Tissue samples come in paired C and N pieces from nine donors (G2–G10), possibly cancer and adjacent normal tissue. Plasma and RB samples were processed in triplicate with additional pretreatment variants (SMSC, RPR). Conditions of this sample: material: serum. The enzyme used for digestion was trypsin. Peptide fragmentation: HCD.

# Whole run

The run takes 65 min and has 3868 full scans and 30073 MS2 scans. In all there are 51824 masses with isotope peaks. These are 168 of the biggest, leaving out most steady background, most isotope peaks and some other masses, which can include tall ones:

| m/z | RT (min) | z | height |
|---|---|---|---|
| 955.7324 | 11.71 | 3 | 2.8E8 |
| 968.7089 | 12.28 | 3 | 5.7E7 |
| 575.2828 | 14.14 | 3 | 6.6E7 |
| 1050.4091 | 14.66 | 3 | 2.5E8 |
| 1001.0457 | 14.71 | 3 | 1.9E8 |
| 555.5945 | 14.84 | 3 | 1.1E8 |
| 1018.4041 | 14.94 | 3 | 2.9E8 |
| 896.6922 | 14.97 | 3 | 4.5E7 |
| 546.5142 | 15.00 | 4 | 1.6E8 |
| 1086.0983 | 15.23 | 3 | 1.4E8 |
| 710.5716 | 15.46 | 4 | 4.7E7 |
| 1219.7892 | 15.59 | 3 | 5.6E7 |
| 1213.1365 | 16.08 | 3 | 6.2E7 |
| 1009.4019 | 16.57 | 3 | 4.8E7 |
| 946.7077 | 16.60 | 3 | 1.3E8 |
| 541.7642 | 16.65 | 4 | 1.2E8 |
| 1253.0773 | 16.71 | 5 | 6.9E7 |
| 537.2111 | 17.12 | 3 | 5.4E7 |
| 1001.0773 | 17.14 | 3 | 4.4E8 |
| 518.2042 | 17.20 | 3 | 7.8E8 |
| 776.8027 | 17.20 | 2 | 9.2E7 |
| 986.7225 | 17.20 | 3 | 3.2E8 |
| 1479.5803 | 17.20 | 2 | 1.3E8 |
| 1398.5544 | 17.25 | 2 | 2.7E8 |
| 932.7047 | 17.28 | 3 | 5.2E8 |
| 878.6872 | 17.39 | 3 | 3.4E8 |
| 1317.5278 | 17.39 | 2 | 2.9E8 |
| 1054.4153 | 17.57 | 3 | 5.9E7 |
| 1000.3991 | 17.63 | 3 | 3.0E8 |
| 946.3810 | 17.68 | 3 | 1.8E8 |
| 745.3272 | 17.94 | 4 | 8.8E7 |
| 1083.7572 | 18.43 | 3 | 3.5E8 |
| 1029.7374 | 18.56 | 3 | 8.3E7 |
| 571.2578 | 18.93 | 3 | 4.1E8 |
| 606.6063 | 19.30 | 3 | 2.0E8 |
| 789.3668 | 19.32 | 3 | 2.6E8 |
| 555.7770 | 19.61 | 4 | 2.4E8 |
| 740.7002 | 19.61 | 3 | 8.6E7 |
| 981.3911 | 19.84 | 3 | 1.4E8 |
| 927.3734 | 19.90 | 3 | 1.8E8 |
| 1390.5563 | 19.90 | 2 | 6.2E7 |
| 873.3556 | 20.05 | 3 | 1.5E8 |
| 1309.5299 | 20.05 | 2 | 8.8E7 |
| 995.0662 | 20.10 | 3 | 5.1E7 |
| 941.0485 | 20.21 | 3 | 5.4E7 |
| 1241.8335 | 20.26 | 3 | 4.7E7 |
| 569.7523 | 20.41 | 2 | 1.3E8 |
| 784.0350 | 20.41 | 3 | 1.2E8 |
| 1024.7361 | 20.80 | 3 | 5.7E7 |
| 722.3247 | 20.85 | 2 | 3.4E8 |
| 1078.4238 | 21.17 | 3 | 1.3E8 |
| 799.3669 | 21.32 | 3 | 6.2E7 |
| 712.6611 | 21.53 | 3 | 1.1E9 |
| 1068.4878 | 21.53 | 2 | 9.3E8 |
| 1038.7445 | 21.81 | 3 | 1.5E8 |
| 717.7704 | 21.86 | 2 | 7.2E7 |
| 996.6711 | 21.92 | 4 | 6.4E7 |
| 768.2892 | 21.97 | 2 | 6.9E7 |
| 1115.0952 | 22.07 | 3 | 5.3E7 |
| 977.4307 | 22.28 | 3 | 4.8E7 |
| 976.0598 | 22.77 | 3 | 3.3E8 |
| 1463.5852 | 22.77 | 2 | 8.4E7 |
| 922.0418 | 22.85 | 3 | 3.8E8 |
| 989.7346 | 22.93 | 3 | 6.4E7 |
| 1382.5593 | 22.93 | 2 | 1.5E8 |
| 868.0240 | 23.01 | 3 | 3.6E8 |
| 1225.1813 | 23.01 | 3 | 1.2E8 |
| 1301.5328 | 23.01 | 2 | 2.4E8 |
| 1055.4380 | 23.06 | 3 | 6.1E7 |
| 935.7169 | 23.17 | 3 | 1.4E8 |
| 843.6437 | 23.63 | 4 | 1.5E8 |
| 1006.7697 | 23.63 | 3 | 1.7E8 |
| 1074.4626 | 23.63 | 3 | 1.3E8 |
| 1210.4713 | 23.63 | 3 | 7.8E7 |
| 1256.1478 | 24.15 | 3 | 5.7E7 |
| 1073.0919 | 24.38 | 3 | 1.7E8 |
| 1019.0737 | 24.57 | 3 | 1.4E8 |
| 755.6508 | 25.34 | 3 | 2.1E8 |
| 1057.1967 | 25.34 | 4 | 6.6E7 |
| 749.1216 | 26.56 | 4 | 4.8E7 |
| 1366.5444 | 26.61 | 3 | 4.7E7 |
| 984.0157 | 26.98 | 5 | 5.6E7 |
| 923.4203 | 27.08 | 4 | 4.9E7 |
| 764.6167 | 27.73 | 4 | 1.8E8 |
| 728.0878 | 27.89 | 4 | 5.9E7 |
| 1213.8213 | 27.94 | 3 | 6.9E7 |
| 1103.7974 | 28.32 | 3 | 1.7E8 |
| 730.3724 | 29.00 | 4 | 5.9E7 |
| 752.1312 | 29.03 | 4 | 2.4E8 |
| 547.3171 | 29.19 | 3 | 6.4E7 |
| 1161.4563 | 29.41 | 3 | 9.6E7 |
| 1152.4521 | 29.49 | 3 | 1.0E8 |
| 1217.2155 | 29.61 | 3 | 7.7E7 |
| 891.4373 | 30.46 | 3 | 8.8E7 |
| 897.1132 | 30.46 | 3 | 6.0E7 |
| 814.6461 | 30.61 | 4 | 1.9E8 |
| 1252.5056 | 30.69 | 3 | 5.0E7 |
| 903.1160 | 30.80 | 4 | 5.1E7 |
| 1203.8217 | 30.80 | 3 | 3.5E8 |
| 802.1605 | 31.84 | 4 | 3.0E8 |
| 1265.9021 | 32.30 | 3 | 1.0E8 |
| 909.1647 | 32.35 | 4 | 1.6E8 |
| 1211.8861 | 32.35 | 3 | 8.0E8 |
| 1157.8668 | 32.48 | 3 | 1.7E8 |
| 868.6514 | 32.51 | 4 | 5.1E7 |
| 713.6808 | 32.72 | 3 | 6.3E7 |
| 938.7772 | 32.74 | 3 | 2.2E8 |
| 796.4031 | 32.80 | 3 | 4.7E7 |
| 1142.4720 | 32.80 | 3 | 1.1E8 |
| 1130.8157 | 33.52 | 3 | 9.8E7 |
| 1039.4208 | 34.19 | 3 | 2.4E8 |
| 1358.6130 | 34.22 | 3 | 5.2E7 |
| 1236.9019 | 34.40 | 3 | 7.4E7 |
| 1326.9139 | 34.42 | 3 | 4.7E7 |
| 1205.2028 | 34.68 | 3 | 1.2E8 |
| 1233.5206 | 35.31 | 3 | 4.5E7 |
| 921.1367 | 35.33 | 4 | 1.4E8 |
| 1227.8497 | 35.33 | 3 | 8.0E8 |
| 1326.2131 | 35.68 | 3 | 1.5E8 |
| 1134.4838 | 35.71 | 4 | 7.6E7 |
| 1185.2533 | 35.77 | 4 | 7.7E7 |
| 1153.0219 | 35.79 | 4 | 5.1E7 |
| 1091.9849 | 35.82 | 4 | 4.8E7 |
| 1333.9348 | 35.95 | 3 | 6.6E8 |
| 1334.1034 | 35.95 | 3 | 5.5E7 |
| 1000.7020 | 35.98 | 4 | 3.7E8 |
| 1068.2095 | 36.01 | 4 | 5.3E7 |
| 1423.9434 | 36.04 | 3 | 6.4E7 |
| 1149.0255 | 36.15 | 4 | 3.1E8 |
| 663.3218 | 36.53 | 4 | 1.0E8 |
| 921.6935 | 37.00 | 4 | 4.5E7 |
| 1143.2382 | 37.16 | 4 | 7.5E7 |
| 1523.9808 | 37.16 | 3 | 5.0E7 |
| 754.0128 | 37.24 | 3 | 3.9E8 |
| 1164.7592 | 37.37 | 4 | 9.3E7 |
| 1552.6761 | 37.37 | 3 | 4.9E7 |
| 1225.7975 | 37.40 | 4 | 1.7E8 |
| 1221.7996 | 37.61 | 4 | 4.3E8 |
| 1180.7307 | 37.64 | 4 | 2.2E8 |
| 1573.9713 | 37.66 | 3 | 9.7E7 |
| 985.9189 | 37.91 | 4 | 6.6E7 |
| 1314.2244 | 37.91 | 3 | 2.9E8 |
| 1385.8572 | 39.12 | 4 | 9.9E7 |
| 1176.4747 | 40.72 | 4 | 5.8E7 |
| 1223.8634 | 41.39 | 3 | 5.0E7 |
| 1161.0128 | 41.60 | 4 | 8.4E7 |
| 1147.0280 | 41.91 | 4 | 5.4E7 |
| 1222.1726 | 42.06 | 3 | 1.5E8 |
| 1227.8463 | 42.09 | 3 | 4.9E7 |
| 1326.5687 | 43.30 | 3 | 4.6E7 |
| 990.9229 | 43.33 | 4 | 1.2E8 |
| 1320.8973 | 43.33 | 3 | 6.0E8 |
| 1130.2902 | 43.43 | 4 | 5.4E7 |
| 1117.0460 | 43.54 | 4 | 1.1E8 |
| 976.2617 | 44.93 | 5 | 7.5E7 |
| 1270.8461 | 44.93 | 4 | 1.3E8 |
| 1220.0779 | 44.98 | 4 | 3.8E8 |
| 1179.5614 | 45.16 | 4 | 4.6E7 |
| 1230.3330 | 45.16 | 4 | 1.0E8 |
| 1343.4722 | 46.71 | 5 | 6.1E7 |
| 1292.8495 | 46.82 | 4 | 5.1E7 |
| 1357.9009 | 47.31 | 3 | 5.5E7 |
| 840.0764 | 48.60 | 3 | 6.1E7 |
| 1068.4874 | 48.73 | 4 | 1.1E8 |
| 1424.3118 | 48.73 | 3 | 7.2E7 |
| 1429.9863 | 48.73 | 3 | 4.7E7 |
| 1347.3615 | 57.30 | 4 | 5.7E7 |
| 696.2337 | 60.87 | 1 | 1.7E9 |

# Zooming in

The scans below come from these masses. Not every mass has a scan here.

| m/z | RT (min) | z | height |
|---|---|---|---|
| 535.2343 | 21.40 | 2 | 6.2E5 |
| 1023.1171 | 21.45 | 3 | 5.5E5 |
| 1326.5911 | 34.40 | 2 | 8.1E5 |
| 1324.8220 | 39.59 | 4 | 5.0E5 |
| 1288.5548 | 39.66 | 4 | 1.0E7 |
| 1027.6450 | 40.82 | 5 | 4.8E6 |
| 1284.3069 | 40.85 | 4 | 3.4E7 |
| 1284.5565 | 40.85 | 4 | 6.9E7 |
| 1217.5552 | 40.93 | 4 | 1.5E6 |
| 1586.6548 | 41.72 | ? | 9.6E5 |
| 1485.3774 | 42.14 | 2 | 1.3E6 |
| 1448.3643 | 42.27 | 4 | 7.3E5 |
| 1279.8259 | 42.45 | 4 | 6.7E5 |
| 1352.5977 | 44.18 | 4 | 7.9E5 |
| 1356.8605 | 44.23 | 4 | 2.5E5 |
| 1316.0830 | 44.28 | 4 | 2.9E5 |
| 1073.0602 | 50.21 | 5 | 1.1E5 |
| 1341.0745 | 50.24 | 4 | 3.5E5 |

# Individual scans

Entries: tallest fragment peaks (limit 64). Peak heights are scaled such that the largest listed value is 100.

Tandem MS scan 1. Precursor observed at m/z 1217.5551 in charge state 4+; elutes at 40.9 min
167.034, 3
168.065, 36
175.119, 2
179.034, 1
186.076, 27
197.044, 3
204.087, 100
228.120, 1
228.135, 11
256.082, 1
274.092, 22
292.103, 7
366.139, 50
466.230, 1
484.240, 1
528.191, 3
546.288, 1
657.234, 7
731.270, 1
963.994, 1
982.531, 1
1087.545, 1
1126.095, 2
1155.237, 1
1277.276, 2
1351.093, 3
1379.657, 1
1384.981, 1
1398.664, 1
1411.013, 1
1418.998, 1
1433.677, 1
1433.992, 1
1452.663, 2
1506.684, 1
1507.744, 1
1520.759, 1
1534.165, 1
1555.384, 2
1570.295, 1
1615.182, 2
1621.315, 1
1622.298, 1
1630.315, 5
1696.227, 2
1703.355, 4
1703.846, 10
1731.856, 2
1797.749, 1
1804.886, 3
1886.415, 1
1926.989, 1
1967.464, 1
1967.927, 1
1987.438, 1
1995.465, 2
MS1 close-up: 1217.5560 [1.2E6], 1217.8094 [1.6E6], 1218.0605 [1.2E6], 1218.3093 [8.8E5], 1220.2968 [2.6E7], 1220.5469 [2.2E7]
Fragment matches: none made
Possible identities: unassigned

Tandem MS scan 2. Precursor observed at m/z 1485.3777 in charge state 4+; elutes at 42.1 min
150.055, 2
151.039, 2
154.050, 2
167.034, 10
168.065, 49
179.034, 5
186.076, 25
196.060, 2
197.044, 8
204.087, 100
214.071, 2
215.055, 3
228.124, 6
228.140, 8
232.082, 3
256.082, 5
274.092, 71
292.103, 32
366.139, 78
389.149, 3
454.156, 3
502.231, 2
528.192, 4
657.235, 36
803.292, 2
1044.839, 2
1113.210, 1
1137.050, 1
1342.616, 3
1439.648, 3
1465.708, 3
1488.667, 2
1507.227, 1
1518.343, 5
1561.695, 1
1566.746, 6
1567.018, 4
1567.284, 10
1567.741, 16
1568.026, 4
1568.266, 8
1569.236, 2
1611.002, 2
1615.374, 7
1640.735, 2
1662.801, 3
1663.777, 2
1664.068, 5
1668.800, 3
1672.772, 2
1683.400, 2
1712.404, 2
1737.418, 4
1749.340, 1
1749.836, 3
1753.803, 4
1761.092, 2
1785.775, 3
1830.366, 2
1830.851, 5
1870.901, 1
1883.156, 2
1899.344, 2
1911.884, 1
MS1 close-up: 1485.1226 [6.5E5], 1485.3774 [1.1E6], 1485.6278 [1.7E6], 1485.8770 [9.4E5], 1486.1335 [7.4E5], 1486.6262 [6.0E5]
Fragment matches: none made
Possible identities: not identified

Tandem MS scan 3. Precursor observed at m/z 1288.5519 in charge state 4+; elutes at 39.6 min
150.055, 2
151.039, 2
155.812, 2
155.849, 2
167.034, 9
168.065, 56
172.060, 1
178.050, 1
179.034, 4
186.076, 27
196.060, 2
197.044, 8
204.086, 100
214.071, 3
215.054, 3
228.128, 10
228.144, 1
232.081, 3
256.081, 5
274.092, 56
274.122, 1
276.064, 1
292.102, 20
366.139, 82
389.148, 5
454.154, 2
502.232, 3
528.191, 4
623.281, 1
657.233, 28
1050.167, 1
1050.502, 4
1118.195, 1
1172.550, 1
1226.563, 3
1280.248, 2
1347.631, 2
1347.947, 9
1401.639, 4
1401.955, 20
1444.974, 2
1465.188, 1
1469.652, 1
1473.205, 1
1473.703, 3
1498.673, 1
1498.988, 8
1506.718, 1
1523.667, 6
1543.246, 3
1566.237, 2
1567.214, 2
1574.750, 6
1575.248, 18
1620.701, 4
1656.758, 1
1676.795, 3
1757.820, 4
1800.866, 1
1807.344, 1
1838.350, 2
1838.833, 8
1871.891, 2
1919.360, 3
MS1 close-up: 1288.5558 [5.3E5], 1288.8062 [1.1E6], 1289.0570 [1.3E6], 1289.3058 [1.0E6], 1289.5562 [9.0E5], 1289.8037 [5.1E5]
Fragment matches: none made
Possible identities: no peptide assigned

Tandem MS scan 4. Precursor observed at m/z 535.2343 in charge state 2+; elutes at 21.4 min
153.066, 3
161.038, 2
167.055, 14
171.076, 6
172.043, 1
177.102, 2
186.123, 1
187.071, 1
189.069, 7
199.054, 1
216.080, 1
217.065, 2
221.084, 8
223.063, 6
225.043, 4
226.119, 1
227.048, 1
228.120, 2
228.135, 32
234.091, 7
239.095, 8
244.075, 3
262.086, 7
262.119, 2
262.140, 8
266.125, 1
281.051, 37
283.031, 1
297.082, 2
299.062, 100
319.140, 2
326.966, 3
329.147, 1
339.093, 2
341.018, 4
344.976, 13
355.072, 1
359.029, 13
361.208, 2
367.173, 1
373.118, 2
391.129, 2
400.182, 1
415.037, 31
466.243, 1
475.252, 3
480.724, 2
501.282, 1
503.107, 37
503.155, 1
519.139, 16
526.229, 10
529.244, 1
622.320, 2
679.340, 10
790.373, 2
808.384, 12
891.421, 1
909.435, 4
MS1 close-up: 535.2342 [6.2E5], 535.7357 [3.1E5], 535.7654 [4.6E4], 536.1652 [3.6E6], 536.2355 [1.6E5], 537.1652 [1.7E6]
Fragment matches: 262.140 y2; 361.208 y3; 475.252 y4; 622.320 y5; 679.340 y6; 808.384 y7; 909.435 y8; 262.086 b2; 391.129 b3; 790.373 y7-H2O; 891.421 y8-H2O; 244.075 b2-H2O; 373.118 b3-H2O; 234.091 a2; 526.229 parent-H2O++
Possible identities:
* C[+57.0215]TEGFNVDK [99%]

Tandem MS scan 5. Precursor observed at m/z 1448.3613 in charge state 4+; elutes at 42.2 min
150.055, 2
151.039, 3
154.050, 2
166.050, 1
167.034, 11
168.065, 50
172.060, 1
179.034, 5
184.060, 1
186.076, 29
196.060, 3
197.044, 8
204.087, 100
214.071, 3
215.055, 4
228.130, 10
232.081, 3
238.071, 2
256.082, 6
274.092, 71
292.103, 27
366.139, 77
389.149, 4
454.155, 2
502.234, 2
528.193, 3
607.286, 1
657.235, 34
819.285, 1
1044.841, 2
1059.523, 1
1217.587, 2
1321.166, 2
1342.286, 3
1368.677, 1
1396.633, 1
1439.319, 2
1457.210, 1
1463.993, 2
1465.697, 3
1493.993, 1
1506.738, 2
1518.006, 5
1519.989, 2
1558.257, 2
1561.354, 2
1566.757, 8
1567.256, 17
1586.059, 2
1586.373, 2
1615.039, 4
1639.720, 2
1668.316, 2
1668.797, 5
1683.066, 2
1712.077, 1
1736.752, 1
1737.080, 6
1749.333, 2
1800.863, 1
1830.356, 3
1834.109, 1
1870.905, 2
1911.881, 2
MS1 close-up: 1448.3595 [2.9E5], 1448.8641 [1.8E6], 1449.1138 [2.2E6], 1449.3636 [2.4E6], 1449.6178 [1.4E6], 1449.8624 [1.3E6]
Fragment matches: 607.286 y5; 1059.523 y9; 389.149 b3; 502.234 b4; 1368.677 b12; 1870.905 b16; 168.065 oxonium HexNAc-2H2O; 186.076 oxonium HexNAc-H2O; 204.087 oxonium HexNAc; 274.092 oxonium NeuAc-H2O; 292.103 oxonium NeuAc; 366.139 oxonium HexHexNAc; 528.193 oxonium Hex2HexNAc; 657.235 oxonium HexHexNAcNeuAc; 1044.841 Y1+++; 1566.757 Y1++; 1749.333 Y3++; 1830.356 Y4++; 1567.256 Y1++ M+1
Possible identities:
* IC[+57.0215]DLLVANNHFAHFFAPQN[+2861.0001]LTNMNK [90%]

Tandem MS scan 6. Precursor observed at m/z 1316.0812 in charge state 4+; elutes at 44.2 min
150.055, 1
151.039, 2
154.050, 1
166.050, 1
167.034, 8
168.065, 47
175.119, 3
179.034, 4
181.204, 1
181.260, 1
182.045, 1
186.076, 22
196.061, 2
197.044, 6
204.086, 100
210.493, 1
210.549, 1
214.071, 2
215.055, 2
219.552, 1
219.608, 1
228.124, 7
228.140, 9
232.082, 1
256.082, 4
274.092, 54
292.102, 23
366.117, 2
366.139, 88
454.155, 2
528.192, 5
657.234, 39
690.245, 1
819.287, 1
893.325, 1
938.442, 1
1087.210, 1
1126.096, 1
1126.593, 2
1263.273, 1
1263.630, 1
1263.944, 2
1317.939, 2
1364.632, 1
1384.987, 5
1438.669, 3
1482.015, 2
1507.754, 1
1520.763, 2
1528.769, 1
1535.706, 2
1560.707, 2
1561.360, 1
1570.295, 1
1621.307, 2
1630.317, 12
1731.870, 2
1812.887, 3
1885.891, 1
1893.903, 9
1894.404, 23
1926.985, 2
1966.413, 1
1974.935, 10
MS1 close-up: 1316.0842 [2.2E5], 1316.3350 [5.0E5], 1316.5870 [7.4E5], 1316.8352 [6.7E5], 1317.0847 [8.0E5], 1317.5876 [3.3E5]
Fragment matches: none made
Possible identities: no confident match

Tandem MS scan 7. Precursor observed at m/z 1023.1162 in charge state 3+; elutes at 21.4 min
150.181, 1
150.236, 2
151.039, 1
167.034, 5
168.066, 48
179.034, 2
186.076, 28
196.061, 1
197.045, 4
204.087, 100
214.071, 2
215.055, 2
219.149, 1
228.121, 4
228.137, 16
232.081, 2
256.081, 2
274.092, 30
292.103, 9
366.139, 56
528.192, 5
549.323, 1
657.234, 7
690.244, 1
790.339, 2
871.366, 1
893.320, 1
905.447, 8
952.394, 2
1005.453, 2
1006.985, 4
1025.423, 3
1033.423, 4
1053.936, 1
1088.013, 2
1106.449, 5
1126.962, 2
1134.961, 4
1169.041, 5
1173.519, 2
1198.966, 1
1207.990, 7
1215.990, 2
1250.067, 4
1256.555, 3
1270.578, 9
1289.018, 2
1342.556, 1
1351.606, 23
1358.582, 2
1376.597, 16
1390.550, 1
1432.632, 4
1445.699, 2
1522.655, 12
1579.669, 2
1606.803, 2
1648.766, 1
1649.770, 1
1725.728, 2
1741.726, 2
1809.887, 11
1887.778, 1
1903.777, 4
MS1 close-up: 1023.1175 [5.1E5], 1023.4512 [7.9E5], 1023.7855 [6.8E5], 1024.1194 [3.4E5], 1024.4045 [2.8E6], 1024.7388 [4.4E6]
Fragment matches: none made
Possible identities: no reliable match

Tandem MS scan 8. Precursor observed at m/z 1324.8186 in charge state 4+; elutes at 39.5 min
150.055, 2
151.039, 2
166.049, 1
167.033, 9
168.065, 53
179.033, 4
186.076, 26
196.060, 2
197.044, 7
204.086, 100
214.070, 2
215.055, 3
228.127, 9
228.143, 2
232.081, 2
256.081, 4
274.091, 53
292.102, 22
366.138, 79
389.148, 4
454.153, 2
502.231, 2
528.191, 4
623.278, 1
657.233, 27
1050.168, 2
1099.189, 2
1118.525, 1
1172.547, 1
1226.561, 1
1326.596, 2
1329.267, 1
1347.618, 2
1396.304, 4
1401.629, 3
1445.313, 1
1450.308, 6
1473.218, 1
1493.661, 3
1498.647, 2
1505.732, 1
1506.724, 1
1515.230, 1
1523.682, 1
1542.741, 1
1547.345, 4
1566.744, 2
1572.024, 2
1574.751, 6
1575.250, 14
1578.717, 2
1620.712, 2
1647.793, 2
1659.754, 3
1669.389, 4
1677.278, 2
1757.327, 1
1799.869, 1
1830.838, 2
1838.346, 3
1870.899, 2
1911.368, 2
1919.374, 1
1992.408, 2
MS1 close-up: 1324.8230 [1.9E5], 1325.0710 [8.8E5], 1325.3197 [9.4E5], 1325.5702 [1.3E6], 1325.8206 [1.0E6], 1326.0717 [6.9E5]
Fragment matches: 623.278 y5; 389.148 b3; 502.231 b4; 1505.732 b13; 1799.869 b15; 1870.899 b16; 168.065 oxonium HexNAc-2H2O; 186.076 oxonium HexNAc-H2O; 204.086 oxonium HexNAc; 274.091 oxonium NeuAc-H2O; 292.102 oxonium NeuAc; 366.138 oxonium HexHexNAc; 528.191 oxonium Hex2HexNAc; 657.233 oxonium HexHexNAcNeuAc; 1050.168 Y1+++; 1473.218 Y0++; 1574.751 Y1++; 1647.793 Y1+Fuc++; 1757.327 Y3++; 1838.346 Y4++; 1919.374 Y5++; 1506.724 b13 M+1; 1575.250 Y1++ M+1
Possible identities:
* IC[+57.0215]DLLVANNHFAHFFAPQN[+2350.8304]LTNM[+15.9949]NK [90%]

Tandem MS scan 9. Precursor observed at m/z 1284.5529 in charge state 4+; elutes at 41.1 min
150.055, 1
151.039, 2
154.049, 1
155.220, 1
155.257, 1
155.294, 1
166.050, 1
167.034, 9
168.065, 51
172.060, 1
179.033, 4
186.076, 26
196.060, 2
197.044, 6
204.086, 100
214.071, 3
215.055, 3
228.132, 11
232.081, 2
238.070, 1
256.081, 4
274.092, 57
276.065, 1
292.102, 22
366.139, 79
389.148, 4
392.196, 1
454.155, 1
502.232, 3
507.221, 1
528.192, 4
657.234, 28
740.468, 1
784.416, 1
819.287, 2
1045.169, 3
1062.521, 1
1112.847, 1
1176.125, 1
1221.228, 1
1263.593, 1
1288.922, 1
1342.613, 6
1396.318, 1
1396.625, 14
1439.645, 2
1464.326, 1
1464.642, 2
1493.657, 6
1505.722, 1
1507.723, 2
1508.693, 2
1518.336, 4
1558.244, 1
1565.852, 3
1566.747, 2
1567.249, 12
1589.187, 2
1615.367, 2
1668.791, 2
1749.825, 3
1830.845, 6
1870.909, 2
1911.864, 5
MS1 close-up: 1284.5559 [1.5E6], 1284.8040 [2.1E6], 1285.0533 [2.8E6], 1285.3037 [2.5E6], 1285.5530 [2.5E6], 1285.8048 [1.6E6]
Fragment matches: none made
Possible identities: unassigned

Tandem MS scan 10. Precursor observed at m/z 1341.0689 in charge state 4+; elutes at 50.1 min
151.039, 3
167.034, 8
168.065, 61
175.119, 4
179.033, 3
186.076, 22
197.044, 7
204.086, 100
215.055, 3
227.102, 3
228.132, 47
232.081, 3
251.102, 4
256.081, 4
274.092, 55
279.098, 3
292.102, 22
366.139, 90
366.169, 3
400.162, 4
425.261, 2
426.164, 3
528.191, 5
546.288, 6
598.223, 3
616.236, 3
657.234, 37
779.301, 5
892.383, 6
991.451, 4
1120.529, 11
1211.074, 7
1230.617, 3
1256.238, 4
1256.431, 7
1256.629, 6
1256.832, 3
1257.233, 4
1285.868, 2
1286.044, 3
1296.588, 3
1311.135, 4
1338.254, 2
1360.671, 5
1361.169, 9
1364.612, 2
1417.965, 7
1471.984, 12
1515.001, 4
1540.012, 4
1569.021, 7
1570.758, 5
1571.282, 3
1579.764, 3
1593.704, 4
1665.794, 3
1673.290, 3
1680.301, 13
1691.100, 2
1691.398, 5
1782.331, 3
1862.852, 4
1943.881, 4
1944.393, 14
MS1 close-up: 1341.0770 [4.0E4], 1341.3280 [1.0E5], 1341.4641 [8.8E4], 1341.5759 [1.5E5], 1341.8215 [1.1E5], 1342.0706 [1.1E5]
Fragment matches: 175.119 y1; 425.261 y3; 1230.617 y10; 400.162 b3; 616.236 b5; 779.301 b6; 892.383 b7; 991.451 b8; 598.223 b5-H2O; 168.065 oxonium HexNAc-2H2O; 186.076 oxonium HexNAc-H2O; 204.086 oxonium HexNAc; 274.092 oxonium NeuAc-H2O; 292.102 oxonium NeuAc; 366.139 oxonium HexHexNAc; 528.191 oxonium Hex2HexNAc; 657.234 oxonium HexHexNAcNeuAc; 1120.529 Y1+++; 1680.301 Y1++; 1862.852 Y3++; 1943.881 Y4++; 228.132 QV internal; 1944.393 Y4++ M+1
Possible identities:
* DFHSEYIVSASN[+2204.7724]FTSQLSSQVEQFLHR [90%]

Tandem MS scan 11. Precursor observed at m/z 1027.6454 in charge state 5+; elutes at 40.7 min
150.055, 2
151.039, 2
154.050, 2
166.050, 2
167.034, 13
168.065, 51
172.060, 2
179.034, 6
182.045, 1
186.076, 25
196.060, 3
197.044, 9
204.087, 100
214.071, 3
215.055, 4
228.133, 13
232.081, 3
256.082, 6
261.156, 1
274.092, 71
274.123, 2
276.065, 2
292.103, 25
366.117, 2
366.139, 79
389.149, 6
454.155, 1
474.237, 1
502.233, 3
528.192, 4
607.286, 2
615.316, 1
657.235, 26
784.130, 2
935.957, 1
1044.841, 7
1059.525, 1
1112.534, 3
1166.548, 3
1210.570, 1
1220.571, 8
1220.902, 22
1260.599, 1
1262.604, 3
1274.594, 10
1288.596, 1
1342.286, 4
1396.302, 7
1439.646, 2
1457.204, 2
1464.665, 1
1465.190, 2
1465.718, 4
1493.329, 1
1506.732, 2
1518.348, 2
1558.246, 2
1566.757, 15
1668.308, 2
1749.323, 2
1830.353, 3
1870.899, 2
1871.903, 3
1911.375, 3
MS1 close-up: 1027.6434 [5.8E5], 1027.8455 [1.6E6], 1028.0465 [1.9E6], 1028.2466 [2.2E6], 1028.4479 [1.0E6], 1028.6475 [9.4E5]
Fragment matches: 261.156 y2; 607.286 y5; 1059.525 y9; 274.123 b2; 389.149 b3; 502.233 b4; 615.316 b5; 1870.899 b16; 935.957 b16++; 1260.599 y11-NH3; 474.237 a4; 168.065 oxonium HexNAc-2H2O; 186.076 oxonium HexNAc-H2O; 204.087 oxonium HexNAc; 274.092 oxonium NeuAc-H2O; 292.103 oxonium NeuAc; 366.139 oxonium HexHexNAc; 528.192 oxonium Hex2HexNAc; 657.235 oxonium HexHexNAcNeuAc; 1044.841 Y1+++; 1166.548 Y3+++; 1220.571 Y4+++; 1274.594 Y5+++; 1566.757 Y1++; 1668.308 Y2++; 1749.323 Y3++; 1830.353 Y4++; 1911.375 Y5++; 228.133 NL internal; 276.065 C[+57.0215]D internal; 1220.902 Y4+++ M+1; 1871.903 b16 M+1
Possible identities:
* IC[+57.0215]DLLVANNHFAHFFAPQN[+2204.7724]LTNMNK [90%]

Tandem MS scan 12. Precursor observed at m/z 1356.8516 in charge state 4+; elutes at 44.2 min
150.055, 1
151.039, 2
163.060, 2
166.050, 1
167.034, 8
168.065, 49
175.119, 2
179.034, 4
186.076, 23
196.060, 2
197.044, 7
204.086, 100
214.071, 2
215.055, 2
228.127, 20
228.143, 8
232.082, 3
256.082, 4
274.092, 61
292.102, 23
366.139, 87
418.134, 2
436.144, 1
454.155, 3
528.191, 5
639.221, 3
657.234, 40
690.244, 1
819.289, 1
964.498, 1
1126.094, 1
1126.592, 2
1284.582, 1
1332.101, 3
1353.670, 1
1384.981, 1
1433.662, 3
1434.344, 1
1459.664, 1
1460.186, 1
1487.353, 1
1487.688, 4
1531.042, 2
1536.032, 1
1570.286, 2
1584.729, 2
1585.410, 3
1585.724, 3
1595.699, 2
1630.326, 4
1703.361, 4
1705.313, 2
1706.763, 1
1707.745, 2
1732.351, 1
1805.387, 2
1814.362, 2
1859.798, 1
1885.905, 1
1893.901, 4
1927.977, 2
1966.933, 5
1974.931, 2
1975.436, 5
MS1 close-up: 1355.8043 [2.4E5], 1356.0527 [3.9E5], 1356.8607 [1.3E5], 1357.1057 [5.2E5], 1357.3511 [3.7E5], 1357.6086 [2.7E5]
Fragment matches: none made
Possible identities: no peptide assigned

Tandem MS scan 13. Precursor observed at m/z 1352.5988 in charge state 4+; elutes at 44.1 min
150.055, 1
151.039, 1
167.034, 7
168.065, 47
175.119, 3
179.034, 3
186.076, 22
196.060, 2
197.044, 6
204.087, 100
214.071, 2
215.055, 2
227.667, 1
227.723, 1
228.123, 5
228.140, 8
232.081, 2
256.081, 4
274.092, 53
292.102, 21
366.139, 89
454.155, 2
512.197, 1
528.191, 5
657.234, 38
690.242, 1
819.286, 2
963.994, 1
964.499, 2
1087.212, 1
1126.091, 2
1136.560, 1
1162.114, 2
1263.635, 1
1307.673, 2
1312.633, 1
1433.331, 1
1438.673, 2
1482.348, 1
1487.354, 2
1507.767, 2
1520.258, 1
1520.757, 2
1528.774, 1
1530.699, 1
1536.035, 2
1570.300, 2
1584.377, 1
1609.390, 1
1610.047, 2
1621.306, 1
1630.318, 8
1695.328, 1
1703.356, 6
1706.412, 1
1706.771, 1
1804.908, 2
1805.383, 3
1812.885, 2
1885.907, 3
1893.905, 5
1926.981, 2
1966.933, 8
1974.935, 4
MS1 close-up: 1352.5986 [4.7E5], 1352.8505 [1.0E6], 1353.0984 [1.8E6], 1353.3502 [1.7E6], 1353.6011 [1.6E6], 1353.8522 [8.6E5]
Fragment matches: none made
Possible identities: unknown

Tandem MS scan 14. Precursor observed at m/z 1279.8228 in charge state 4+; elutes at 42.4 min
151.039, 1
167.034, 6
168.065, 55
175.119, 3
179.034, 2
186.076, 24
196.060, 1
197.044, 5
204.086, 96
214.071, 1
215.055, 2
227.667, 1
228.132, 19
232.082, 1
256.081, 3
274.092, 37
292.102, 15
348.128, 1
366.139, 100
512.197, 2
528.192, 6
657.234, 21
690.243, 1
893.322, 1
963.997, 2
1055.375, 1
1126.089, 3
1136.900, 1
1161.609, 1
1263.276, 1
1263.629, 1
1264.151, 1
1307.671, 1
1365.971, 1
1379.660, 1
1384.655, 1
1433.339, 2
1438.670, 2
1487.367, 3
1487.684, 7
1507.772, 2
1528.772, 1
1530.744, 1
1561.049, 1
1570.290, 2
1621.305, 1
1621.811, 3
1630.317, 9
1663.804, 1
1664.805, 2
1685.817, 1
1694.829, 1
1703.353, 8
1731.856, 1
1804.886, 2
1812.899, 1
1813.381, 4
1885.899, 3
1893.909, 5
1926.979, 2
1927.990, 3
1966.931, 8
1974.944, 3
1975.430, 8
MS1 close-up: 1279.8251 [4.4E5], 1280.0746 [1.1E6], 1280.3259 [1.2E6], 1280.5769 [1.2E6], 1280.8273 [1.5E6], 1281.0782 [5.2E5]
Fragment matches: none made
Possible identities: none found

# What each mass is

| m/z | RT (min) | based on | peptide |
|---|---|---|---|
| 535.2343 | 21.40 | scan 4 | C[+57.0215]TEGFNVDK |
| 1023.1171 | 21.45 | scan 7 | no label |
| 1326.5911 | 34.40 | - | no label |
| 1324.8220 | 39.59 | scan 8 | IC[+57.0215]DLLVANNHFAHFFAPQN[+2350.8304]LTNM[+15.9949]NK |
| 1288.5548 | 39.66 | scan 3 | no label |
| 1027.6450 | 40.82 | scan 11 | IC[+57.0215]DLLVANNHFAHFFAPQN[+2204.7724]LTNMNK |
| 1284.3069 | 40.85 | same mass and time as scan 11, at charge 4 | IC[+57.0215]DLLVANNHFAHFFAPQN[+2204.7724]LTNMNK |
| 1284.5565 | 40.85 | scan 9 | no label |
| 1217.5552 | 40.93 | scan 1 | no label |
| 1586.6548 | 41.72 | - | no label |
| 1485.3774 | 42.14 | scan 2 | no label |
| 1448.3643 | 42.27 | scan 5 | IC[+57.0215]DLLVANNHFAHFFAPQN[+2861.0001]LTNMNK |
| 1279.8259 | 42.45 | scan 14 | no label |
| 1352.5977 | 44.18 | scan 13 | no label |
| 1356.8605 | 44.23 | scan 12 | no label |
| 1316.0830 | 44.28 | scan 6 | no label |
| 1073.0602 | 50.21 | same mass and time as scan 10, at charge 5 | DFHSEYIVSASN[+2204.7724]FTSQLSSQVEQFLHR |
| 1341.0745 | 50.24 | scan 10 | DFHSEYIVSASN[+2204.7724]FTSQLSSQVEQFLHR |